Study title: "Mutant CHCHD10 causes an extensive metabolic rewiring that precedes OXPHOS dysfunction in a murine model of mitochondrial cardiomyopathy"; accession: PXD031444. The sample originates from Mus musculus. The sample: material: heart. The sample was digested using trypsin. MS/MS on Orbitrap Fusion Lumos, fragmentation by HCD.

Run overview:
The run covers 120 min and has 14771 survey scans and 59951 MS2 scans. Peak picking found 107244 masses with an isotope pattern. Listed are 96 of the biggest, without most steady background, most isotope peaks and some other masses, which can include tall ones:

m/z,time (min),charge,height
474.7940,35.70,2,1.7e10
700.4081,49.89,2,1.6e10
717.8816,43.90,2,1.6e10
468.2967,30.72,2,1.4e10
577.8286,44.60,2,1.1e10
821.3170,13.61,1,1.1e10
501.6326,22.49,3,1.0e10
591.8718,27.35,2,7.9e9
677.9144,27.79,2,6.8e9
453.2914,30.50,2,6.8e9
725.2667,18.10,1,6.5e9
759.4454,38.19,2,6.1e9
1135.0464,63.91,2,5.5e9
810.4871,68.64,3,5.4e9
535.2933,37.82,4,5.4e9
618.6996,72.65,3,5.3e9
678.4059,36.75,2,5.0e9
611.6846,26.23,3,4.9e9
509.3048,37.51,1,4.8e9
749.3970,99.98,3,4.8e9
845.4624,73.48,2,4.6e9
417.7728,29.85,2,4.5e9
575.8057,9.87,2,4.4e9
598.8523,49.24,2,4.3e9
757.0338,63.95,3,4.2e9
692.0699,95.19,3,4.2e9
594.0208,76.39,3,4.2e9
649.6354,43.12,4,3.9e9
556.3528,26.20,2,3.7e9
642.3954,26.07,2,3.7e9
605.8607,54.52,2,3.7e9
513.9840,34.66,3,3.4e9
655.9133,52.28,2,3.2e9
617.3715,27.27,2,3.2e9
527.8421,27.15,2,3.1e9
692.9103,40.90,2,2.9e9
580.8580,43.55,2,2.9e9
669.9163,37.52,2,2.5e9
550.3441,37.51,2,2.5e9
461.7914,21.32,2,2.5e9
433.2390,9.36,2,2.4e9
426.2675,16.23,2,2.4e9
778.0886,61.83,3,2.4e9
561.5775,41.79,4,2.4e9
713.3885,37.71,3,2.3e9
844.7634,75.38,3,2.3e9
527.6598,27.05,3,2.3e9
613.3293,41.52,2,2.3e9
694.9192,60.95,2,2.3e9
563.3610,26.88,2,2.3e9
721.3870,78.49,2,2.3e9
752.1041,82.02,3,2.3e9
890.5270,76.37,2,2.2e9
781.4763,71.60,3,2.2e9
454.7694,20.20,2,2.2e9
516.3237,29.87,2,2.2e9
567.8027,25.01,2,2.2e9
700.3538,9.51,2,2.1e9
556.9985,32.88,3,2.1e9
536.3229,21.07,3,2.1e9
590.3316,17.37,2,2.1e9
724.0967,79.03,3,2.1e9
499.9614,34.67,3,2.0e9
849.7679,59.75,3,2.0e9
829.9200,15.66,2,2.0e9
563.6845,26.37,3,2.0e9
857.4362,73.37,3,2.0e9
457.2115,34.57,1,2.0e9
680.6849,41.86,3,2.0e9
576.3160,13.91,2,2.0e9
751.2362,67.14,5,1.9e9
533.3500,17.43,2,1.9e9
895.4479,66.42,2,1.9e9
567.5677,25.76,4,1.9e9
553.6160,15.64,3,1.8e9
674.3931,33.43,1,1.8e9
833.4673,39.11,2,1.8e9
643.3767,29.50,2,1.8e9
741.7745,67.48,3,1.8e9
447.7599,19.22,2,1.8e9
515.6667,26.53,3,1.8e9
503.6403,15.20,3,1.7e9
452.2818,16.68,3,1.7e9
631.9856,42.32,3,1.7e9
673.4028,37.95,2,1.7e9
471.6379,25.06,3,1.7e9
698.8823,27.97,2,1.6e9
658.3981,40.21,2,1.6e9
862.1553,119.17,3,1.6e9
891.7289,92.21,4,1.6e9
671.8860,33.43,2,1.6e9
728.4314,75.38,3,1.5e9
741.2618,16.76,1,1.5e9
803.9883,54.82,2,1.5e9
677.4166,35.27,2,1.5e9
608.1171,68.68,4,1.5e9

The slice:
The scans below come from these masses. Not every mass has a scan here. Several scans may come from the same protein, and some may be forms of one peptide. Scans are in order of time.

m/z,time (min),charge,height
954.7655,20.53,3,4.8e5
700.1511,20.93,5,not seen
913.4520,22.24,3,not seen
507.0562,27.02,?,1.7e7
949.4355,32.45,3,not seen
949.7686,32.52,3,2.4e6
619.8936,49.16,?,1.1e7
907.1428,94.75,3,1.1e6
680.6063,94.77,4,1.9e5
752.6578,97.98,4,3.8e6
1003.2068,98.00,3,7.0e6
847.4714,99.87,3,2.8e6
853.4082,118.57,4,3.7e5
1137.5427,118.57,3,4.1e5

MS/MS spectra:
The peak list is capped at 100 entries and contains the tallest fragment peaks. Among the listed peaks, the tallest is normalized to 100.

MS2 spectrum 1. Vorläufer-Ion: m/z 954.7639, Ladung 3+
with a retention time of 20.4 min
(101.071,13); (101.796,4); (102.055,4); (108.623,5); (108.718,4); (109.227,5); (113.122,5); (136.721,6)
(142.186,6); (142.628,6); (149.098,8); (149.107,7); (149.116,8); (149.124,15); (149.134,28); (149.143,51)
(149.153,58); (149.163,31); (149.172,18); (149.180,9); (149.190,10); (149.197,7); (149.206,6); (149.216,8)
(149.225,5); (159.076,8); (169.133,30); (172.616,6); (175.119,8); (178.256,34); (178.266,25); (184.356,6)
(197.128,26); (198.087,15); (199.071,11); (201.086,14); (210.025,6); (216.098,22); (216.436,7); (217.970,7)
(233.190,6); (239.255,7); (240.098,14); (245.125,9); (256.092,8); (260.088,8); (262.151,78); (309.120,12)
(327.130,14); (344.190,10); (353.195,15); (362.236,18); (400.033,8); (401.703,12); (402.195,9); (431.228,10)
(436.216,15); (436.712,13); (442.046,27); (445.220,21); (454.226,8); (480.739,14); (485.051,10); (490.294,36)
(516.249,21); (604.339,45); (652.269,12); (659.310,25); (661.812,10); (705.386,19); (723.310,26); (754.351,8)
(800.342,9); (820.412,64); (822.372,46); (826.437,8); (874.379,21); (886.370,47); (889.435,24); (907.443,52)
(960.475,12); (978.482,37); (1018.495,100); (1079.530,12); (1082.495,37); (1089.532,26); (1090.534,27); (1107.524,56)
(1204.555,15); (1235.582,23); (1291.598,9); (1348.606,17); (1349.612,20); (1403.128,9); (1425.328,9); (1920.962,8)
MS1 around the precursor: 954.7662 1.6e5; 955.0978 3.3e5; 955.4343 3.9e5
Fragment ions: 1018.495: y9-CH4SO; 262.151: y2; 820.412: b5; 1107.524: b8; 907.443: b6; 886.370: y7; 822.372: y7-CH4SO; 604.339: b3; 1082.495: y9; 978.482: b7; 490.294: b2; 1090.534: y10-CH4SO M+1; 723.310: y6; 1089.532: y10-CH4SO; 659.310: y6-CH4SO; 889.435: b6-H2O; 1235.582: b9; 1349.612: y13-CH4SO M+1; 705.386: b4; 362.236: b1; 1348.606: y13-CH4SO; 1204.555: y11-CH4SO; 101.071: imm. Q; 960.475: b7-H2O; 652.269: y5; 1079.530: a8; 431.228: int(APVY); 1291.598: y12-CH4SO; 245.125: y2-NH3; 175.119: y1; 260.088: int(GSD); 102.055: imm. E
First choice: [TMTpro]-GQNTDSAEQSQGSDAPVYAM[Oxidation]QDSR
Confidence: almost certain
Source protein: Xin actin-binding repeat-containing protein 1 (Xirp1, O70373)

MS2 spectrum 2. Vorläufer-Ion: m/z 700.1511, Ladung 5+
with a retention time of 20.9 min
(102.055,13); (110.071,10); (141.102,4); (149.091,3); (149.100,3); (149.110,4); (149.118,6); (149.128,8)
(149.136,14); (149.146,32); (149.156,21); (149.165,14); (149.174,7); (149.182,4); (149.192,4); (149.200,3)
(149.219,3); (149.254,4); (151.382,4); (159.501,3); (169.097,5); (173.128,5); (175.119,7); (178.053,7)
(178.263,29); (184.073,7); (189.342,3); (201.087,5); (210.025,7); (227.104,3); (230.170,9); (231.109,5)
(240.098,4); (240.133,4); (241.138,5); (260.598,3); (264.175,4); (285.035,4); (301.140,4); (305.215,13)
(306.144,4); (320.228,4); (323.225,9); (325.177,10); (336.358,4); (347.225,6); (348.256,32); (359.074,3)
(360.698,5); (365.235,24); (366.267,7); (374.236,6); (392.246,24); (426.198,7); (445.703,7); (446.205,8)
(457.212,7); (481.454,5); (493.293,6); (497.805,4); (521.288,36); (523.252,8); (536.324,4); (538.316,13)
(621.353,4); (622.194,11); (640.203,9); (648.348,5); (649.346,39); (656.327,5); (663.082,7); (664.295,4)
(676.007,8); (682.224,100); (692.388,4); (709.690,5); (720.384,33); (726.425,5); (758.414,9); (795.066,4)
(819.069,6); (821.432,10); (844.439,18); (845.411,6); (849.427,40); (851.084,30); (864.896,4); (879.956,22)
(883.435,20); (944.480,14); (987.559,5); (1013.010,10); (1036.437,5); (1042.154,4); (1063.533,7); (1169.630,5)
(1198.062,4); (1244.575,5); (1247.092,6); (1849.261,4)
Fragment ions: 849.427: b5; 649.346: b3; 521.288: b2; 720.384: b4; 851.084: y21³⁺; 392.246: b1; 879.956: y13²⁺; 883.435: y22³⁺; 844.439: y12²⁺; 944.480: y14²⁺; 305.215: intact tag; 102.055: imm. E; 821.432: a5; 1013.010: y15²⁺; 110.071: imm. H; 758.414: y10²⁺; 523.252: int(PPAAAD); 426.198: int(QAEP); 1063.533: y16²⁺; 175.119: y1; 493.293: a2; 692.388: a4; 621.353: a3; 240.133: int(PAA); 795.066: y19³⁺
First choice: [TMTpro]-SEQAEPPAAADTHEAGDQNEAEK[TMTpro]SHLR
Confidence: almost certain
Source protein: Na(+)/H(+) exchange regulatory cofactor NHE-RF1 (Nherf1, P70441)

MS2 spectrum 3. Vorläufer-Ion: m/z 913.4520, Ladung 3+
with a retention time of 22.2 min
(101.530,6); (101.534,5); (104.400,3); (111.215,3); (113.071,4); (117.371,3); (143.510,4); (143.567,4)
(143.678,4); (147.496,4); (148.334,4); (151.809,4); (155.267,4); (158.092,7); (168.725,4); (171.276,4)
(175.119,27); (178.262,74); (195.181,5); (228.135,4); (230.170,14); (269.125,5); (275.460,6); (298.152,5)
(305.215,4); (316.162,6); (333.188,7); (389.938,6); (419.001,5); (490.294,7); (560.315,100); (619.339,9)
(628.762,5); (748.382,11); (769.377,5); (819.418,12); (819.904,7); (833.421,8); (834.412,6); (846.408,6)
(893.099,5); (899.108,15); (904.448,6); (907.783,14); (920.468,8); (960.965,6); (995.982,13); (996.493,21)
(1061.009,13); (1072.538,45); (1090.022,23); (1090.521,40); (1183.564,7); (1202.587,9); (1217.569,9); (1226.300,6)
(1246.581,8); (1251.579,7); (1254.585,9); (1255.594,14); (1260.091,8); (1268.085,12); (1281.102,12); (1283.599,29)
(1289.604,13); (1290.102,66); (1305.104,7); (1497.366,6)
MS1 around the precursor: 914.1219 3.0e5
Fragment ions: 560.315: y5; 1072.538: y11; 1090.521: b18²⁺ M+1; 175.119: y1; 1090.022: b18²⁺; 907.783: prec-NH3³⁺; 995.982: y19²⁺; 819.418: b5; 748.382: b4; 619.339: b3; 833.421: y8; 920.468: b6; 333.188: y3; 1183.564: y12-H2O; 490.294: b2; 158.092: y1-NH3; 316.162: y3-NH3; 904.448: y9; 769.377: b11²⁺; 305.215: intact tag
First choice: [TMTpro]-GQEEATQTTMREPAATGDVQGTR
Confidence: almost certain
Source protein: Xin actin-binding repeat-containing protein 1 (Xirp1, O70373)

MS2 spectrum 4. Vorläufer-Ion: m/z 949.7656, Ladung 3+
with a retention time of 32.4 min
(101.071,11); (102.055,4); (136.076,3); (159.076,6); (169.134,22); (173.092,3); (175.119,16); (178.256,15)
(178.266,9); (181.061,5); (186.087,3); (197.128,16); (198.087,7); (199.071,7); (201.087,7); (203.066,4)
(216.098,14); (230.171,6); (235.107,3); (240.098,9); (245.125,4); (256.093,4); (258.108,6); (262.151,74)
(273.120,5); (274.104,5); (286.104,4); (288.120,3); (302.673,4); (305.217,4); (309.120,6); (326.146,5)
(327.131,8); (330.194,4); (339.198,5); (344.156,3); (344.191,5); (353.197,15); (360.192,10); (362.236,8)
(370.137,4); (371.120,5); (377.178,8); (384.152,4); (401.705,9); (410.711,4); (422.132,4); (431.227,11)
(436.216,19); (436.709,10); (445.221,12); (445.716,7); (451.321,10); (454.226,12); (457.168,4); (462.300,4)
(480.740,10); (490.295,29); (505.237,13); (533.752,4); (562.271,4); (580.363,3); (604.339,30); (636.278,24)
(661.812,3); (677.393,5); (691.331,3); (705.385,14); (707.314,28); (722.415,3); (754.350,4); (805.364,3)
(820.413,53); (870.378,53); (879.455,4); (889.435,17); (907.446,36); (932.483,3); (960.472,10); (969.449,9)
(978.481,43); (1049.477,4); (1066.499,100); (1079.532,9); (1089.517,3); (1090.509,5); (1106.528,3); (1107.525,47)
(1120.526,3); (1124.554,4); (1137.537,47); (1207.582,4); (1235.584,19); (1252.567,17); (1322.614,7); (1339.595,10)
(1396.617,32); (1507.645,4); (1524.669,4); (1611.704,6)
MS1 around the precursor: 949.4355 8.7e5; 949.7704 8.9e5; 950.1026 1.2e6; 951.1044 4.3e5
Fragment ions: 1066.499: y9; 262.151: y2; 870.378: y7; 820.413: b5; 1107.525: b8; 1137.537: y10; 978.481: b7; 907.446: b6; 1396.617: y13; 604.339: b3; 490.295: b2; 707.314: y6; 636.278: y5; 169.134: int(PV-CO); 1235.584: b9; 1252.567: y11; 889.435: b6-H2O; 197.128: int(PV); 175.119: y1; 705.385: b4; 216.098: int(NT); 505.237: y4; 431.227: int(APVY); 101.071: imm. Q; 960.472: b7-H2O; 1339.595: y12; 360.192: int(PVY); 969.449: y8; 240.098: int(EQ-H2O); 1079.532: a8; 377.178: y3; 362.236: b1; 201.087: int(AE); 198.087: int(NT-H2O); 1322.614: b10; 1611.704: y15; 159.076: int(SA); 258.108: int(EQ); 677.393: a4; 326.146: int(QNT-H2O); 273.120: int(SQG); 274.104: int(DSA); 245.125: y2-NH3; 1049.477: y9-NH3; 305.217: intact tag; 879.455: a6; 256.093: int(DSA-H2O); 203.066: int(DS); 462.300: a2; 533.752: y9²⁺; 562.271: int(PVYAM); 1207.582: a9; 102.055: imm. E; 1524.669: y14; 1507.645: y14-NH3; 288.120: int(SAE); 344.156: int(QNT); 136.076: imm. Y; 1089.517: b8-H2O; 235.107: int(YA); 173.092: int(AE-CO); 186.087: int(QG)
First choice: [TMTpro]-GQNTDSAEQSQGSDAPVYAMQDSR with an M+1 precursor
Confidence: almost certain
Source protein: Xin actin-binding repeat-containing protein 1 (Xirp1, O70373)

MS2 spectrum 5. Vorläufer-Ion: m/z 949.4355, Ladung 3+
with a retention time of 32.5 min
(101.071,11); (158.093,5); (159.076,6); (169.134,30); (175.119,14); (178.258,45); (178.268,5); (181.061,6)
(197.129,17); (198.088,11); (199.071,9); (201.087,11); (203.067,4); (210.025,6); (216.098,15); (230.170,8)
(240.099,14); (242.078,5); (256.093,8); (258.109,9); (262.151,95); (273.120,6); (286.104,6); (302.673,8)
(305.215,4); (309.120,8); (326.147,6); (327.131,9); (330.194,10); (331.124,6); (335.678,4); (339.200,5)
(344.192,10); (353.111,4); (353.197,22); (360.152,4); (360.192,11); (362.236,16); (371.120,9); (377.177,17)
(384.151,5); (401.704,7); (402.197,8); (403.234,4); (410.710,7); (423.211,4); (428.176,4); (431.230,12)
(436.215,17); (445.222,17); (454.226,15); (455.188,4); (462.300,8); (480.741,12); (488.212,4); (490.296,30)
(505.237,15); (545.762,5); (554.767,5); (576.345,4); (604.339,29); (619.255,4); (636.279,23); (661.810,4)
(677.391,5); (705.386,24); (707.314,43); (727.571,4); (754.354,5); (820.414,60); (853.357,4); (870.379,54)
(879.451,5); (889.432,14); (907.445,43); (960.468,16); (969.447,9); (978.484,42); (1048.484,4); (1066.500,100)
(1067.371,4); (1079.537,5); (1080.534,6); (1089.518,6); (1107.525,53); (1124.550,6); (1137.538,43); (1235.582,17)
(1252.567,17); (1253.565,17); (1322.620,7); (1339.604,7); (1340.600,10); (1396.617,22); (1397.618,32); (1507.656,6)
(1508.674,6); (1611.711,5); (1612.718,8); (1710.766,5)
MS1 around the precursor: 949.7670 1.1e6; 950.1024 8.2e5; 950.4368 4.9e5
Against scan 1, the neutral mass is about 15.99 Da lighter. Shared peaks include scan 1's b4, b5, b6, b7, b8, b9, y1 and y2. Shifted by that mass: scan 1's y5 to 636.279, y6 to 707.314, y7 to 870.379, y9 to 1066.500.
Fragment ions: 1066.500: y9; 262.151: y2; 820.414: b5; 870.379: y7; 1107.525: b8; 907.445: b6; 1137.538: y10; 707.314: y6; 978.484: b7; 1397.618: y13 M+1; 490.296: b2; 169.134: int(PV-CO); 604.339: b3; 705.386: b4; 636.279: y5; 1396.617: y13; 1253.565: y11 M+1; 197.129: int(PV); 1252.567: y11; 377.177: y3; 1235.582: b9; 362.236: b1; 960.468: b7-H2O; 216.098: int(NT); 505.237: y4; 175.119: y1; 889.432: b6-H2O; 240.099: int(EQ-H2O); 431.230: int(APVY); 101.071: imm. Q; 198.088: int(NT-H2O); 360.192: int(PVY); 201.087: int(AE); 1340.600: y12 M+1; 258.109: int(EQ); 969.447: y8; 1612.718: y15 M+1; 462.300: a2; 1339.604: y12; 1322.620: b10; 159.076: int(SA); 1080.534: a8 M+1; 1089.518: b8-H2O; 273.120: int(SQG); 331.124: int(NTD); 1507.656: y14-NH3; 1611.711: y15; 879.451: a6; 158.093: y1-NH3; 677.391: a4; 1079.537: a8; 619.255: y5-NH3; 488.212: y4-NH3; 203.067: int(DS); 576.345: a3; 360.152: y3-NH3; 305.215: intact tag; 1048.484: y9-H2O; 853.357: y7-NH3
First choice: [TMTpro]-GQNTDSAEQSQGSDAPVYAMQDSR
Confidence: almost certain
Source protein: Xin actin-binding repeat-containing protein 1 (Xirp1, O70373)

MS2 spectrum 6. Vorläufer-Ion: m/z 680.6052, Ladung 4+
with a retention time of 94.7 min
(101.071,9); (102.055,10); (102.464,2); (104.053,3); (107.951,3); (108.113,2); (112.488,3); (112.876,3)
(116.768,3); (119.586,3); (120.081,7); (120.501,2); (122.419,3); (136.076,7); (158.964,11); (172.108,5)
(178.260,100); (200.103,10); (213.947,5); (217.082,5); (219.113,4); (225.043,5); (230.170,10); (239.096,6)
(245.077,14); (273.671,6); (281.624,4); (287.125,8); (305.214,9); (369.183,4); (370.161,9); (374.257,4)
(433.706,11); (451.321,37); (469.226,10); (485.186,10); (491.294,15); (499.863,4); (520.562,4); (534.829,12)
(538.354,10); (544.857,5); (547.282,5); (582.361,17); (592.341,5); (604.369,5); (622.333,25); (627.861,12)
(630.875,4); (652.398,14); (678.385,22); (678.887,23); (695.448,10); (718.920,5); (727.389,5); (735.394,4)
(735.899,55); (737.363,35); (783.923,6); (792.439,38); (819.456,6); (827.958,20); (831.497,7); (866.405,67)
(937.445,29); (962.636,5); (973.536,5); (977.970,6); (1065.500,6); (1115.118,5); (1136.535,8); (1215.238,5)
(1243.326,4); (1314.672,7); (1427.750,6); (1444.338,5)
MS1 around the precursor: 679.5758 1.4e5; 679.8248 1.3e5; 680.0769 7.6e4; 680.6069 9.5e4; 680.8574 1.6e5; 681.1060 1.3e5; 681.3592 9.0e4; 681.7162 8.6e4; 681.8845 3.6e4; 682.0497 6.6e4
Fragment ions: 866.405: b4; 735.899: y10²⁺; 792.439: y11²⁺; 451.321: y1; 737.363: b3; 937.445: b5; 622.333: b2; 678.887: y9²⁺ M+1; 678.385: y9²⁺; 827.958: y12²⁺; 491.294: b1; 245.077: int(DE); 652.398: y3; 627.861: y8²⁺; 534.829: y6²⁺; 102.055: imm. E; 200.103: int(AQ); 538.354: y2; 101.071: imm. Q; 305.214: intact tag; 1136.535: b7; 120.081: imm. F; 783.923: y11-NH3²⁺; 1065.500: b6; 977.970: b14²⁺; 172.108: int(AQ-CO); 592.341: y7²⁺; 217.082: int(DT); 727.389: y10-NH3²⁺; 104.053: imm. M
First choice: [TMTpro]-WMDEAQALDTADRFINSK[TMTpro]
Confidence: almost certain
Source protein: N-alpha-acetyltransferase 15, NatA auxiliary subunit (Naa15, Q80UM3)

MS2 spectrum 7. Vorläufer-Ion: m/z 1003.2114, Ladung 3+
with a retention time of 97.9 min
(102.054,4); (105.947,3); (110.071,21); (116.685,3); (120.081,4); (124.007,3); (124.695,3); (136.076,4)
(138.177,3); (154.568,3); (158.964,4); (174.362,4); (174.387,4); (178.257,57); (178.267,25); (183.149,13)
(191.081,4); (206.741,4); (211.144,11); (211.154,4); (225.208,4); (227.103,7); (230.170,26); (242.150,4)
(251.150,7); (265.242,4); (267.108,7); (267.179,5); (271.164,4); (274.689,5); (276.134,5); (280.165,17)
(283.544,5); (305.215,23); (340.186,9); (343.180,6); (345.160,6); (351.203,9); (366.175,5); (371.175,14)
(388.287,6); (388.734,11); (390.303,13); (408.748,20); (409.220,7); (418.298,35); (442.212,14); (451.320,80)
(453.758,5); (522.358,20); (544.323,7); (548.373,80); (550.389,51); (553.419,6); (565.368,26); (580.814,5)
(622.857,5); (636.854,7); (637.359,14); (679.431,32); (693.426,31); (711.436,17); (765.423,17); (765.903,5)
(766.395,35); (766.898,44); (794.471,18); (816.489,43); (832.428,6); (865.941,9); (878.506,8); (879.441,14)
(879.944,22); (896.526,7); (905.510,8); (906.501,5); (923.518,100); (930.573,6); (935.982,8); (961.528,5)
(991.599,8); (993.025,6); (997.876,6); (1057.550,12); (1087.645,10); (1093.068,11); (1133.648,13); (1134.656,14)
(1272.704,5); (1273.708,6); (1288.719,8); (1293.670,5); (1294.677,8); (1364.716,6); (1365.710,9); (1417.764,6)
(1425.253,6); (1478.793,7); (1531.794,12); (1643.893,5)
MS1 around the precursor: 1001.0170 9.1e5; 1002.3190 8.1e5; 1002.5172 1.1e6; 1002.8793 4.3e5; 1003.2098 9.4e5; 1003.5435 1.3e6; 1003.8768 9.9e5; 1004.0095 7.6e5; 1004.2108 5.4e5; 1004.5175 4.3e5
Fragment ions: 923.518: b5; 451.320: y1; 550.389: y2; 816.489: y4; 418.298: b1; 679.431: y3; 693.426: b3; 565.368: b2; 305.215: intact tag; 110.071: imm. H; 408.748: y4²⁺; 794.471: b4; 442.212: int(PLC[Carbamidomethyl]A); 371.175: int(PLC[Carbamidomethyl]); 1134.656: b7 M+1; 390.303: a1; 1133.648: b7; 1087.645: y7; 340.186: int(EPL); 1365.710: b9 M+1; 905.510: b5-H2O; 1294.677: b8 M+1; 544.323: y7²⁺; 409.220: int(GTIH); 345.160: int(LC[Carbamidomethyl]A); 1364.716: b9; 1643.893: y12; 1293.670: b8; 366.175: int(HEV); 765.903: y11²⁺; 120.081: imm. F; 102.054: imm. E
First choice: [TMTpro]-LFQTEPLC[Carbamidomethyl]AIQDAEGTIHEVK[TMTpro]
Confidence: almost certain
Source protein: Xin actin-binding repeat-containing protein 1 (Xirp1, O70373)

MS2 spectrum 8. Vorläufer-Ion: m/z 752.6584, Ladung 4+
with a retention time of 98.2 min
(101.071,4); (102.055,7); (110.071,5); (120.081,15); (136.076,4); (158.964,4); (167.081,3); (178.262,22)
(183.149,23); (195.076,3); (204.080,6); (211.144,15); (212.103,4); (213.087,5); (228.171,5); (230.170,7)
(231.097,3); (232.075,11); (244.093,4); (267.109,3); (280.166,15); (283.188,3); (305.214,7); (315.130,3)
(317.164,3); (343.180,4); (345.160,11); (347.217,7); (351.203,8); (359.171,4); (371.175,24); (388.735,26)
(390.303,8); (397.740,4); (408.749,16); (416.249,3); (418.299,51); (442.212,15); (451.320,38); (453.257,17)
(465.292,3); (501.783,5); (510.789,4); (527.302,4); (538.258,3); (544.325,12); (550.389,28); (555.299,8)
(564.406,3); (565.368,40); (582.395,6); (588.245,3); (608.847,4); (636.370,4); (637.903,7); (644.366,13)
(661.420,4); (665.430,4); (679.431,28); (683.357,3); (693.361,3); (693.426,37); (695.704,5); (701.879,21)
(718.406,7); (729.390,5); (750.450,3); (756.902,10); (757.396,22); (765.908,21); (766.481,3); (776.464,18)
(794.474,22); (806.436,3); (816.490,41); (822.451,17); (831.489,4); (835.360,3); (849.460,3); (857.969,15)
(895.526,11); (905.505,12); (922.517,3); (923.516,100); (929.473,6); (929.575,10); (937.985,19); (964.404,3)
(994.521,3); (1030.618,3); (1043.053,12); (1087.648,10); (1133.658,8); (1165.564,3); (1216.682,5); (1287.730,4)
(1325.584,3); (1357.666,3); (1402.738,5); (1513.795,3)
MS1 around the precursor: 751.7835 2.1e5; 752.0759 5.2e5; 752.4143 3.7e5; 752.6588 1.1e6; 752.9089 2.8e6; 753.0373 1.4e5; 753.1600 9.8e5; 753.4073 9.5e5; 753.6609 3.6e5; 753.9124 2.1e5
The same neutral mass as scan 7, at another charge and at about the same time. The peaks in common include scan 7's y1, y2, y3, y4, y4²⁺, y7, y7²⁺ and y11²⁺.
Fragment ions: 923.516: b5; 418.299: b1; 816.490: y4; 565.368: b2; 451.320: y1; 693.426: b3; 550.389: y2; 679.431: y3; 371.175: int(PLC[Carbamidomethyl]); 183.149: int(PL-CO); 794.474: b4; 757.396: y11-NH3²⁺; 701.879: y10²⁺; 765.908: y11²⁺; 937.985: y14²⁺; 776.464: b4-H2O; 822.451: y12²⁺; 408.749: y4²⁺; 442.212: int(PLC[Carbamidomethyl]A); 857.969: y13²⁺; 120.081: imm. F; 211.144: int(PL); 644.366: y9²⁺; 905.505: b5-H2O; 1043.053: y16²⁺; 544.325: y7²⁺; 232.075: int(C[Carbamidomethyl]A); 345.160: int(LC[Carbamidomethyl]A); 895.526: a5; 929.575: y5; 756.902: y11-H2O²⁺; 1087.648: y7; 555.299: int(PLC[Carbamidomethyl]AI); 1133.658: b7; 390.303: a1; 305.214: intact tag; 102.055: imm. E; 929.473: y14-NH3²⁺; 204.080: int(C[Carbamidomethyl]A-CO); 695.704: y16³⁺; 213.087: int(TE-H2O); 110.071: imm. H; 1402.738: y10; 1216.682: y8; 101.071: imm. Q; 665.430: a3; 608.847: y8²⁺; 661.420: y3-H2O; 1287.730: y9; 244.093: int(QD); 683.357: int(PLC[Carbamidomethyl]AIQ); 267.109: int(HE); 1030.618: y6; 1513.795: y11-NH3; 315.130: int(QDA); 465.292: y5²⁺; 994.521: y15²⁺; 849.460: y13-NH3²⁺; 766.481: a4; 693.361: y10-NH3²⁺; 231.097: int(TE)
First choice: [TMTpro]-LFQTEPLC[Carbamidomethyl]AIQDAEGTIHEVK[TMTpro]
Confidence: almost certain
Source protein: Xin actin-binding repeat-containing protein 1 (Xirp1, O70373)

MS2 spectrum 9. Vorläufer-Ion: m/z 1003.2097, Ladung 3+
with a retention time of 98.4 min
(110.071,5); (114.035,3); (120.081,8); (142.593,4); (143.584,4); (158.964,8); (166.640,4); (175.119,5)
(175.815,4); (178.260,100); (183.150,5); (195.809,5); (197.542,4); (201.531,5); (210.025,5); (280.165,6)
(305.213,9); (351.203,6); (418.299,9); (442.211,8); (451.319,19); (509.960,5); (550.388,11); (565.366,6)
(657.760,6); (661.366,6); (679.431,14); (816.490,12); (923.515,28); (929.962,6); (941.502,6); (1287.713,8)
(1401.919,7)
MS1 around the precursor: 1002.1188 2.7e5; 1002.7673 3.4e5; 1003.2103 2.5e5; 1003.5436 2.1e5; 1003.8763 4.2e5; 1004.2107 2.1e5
Same neutral mass as scan 8, at another charge and at about the same time. The peaks in common include that scan's b1, b2, b5, y1, y2, y3, y4 and y9.
Fragment ions: 923.515: b5; 451.319: y1; 679.431: y3; 816.490: y4; 550.388: y2; 305.213: intact tag; 418.299: b1; 442.211: int(PLC[Carbamidomethyl]A); 120.081: imm. F; 1287.713: y9; 565.366: b2; 110.071: imm. H
First choice: [TMTpro]-LFQTEPLC[Carbamidomethyl]AIQDAEGTIHEVK[TMTpro]
Confidence: highly likely
Source protein: Xin actin-binding repeat-containing protein 1 (Xirp1, O70373)

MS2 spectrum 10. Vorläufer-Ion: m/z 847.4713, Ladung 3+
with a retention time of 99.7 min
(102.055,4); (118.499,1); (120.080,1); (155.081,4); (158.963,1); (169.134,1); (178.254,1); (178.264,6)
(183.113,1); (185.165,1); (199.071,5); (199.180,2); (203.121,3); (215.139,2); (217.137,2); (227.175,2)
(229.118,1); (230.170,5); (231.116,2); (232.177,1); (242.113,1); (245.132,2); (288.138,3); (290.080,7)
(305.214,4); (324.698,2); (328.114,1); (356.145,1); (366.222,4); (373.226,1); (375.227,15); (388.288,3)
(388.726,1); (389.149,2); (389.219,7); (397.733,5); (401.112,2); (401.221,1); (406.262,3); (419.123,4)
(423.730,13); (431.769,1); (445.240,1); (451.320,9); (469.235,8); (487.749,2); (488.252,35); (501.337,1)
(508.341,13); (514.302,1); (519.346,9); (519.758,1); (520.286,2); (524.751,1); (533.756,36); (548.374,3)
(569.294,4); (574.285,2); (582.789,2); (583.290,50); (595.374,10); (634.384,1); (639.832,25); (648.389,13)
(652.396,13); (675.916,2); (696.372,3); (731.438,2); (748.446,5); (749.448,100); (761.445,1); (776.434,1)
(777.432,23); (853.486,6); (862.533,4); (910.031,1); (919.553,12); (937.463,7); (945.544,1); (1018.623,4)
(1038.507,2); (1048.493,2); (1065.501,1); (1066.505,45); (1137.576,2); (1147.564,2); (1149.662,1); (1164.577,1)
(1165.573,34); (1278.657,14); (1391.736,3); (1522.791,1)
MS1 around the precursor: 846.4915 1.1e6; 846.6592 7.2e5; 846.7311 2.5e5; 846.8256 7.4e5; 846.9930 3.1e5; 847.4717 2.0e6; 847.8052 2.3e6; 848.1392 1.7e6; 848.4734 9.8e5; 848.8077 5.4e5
Fragment ions: 749.448: y5; 1066.505: b6; 1165.573: b7; 777.432: b4; 375.227: y5²⁺; 1278.657: b8; 652.396: y4; 648.389: b3; 508.341: y2; 919.553: y7; 595.374: y3; 519.346: b2; 451.320: y1; 290.080: int(EC[Carbamidomethyl]); 937.463: b5; 862.533: y6; 102.055: imm. E; 366.222: y5-H2O²⁺; 305.214: intact tag; 1018.623: y8; 155.081: int(PG); 419.123: int(EEC[Carbamidomethyl]); 288.138: int(MVG); 1391.736: b9; 406.262: b1; 203.121: int(MV-CO); 245.132: int(LM); 1147.564: b7-H2O; 1137.576: a7; 227.175: int(IL); 731.438: y5-H2O; 217.137: int(LM-CO); 1038.507: a6; 231.116: int(MV); 389.149: int(C[Carbamidomethyl]EV); 401.112: int(EEC[Carbamidomethyl]-H2O); 199.180: int(IL-CO); 1048.493: b6-H2O; 401.221: int(LMVG); 1149.662: y9; 242.113: int(PGS); 431.769: y6²⁺; 1522.791: b10; 229.118: int(EV); 634.384: y4-H2O; 501.337: b2-H2O
First choice: [TMTpro]-TIEEC[Carbamidomethyl]EVILMVGLPGSGK[TMTpro]
Confidence: almost certain
Source protein: Heterogeneous nuclear ribonucleoprotein U-like protein 2 (Hnrnpul2, Q00PI9)

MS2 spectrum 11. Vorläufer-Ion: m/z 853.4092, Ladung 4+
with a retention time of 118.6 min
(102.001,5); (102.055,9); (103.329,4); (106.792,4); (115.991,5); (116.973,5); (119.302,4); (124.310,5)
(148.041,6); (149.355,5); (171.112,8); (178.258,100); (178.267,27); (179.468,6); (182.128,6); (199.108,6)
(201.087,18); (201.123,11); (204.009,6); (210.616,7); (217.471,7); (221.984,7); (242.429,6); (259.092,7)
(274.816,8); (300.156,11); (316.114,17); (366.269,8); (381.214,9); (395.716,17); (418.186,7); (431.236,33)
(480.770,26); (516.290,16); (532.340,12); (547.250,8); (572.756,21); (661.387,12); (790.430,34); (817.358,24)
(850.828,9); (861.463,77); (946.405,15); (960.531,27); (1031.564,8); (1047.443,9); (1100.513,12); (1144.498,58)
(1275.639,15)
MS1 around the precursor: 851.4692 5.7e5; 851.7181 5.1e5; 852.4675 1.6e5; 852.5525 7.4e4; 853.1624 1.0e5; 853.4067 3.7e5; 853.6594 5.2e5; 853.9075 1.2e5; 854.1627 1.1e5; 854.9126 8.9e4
Fragment ions: 861.463: b5; 1144.498: y10-CH4SO; 790.430: b4; 960.531: b6; 817.358: y7-CH4SO; 316.114: int(AED); 1275.639: b9; 946.405: y8-CH4SO; 532.340: b2; 661.387: b3; 300.156: int(EAV); 102.055: imm. E; 1031.564: b7; 418.186: y3-CH4SO
First choice: [TMTpro]-NLEEAVAEDLAEVLGSEEPTEGDVQC[Carbamidomethyl]M[Oxidation]R
Confidence: highly likely
Source protein: Xin actin-binding repeat-containing protein 1 (Xirp1, O70373)

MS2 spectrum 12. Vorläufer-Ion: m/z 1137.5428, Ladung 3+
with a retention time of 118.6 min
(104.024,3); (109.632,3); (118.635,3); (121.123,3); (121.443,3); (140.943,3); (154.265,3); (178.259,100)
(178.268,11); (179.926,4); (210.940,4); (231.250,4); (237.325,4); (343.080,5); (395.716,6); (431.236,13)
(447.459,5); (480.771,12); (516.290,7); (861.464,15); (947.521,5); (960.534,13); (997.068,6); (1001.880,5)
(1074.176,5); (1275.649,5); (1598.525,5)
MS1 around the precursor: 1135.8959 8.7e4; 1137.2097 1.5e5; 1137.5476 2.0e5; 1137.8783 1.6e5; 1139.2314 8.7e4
Same neutral mass as scan 11, in a different charge state and at about the same time. Recurring here: that scan's b5, b6 and b9.
Fragment ions: 861.464: b5; 960.534: b6; 1275.649: b9
First choice: [TMTpro]-NLEEAVAEDLAEVLGSEEPTEGDVQC[Carbamidomethyl]M[Oxidation]R
Confidence: about even
Source protein: Xin actin-binding repeat-containing protein 1 (Xirp1, O70373), if the peptide is right

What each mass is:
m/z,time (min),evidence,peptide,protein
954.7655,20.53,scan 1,[TMTpro]-GQNTDSAEQSQGSDAPVYAM[Oxidation]QDSR,Xirp1
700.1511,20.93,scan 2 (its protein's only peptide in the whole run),[TMTpro]-SEQAEPPAAADTHEAGDQNEAEK[TMTpro]SHLR,Nherf1 (rests on one peptide)
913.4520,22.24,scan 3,[TMTpro]-GQEEATQTTMREPAATGDVQGTR,Xirp1
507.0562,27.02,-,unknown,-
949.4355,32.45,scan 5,[TMTpro]-GQNTDSAEQSQGSDAPVYAMQDSR,Xirp1
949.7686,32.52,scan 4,[TMTpro]-GQNTDSAEQSQGSDAPVYAMQDSR with an M+1 precursor,Xirp1
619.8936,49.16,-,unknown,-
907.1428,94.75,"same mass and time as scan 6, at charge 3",[TMTpro]-WMDEAQALDTADRFINSK[TMTpro],Naa15
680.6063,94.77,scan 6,[TMTpro]-WMDEAQALDTADRFINSK[TMTpro],Naa15
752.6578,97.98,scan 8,[TMTpro]-LFQTEPLC[Carbamidomethyl]AIQDAEGTIHEVK[TMTpro],Xirp1
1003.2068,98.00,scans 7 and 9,[TMTpro]-LFQTEPLC[Carbamidomethyl]AIQDAEGTIHEVK[TMTpro],Xirp1
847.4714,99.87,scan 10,[TMTpro]-TIEEC[Carbamidomethyl]EVILMVGLPGSGK[TMTpro],Hnrnpul2
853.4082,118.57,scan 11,[TMTpro]-NLEEAVAEDLAEVLGSEEPTEGDVQC[Carbamidomethyl]M[Oxidation]R,Xirp1
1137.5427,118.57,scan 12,[TMTpro]-NLEEAVAEDLAEVLGSEEPTEGDVQC[Carbamidomethyl]M[Oxidation]R (uncertain),"Xirp1, if the peptide is right"

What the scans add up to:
- Scans 1, 3, 4, 5, 7, 8, 9 and 11: 4 peptides of Xin actin-binding repeat-containing protein 1 (Xirp1, O70373). These scans cover residues 68-95, 170-192, 234-254 and 471-494 of its 1129 residues. Scan 12 may belong here too.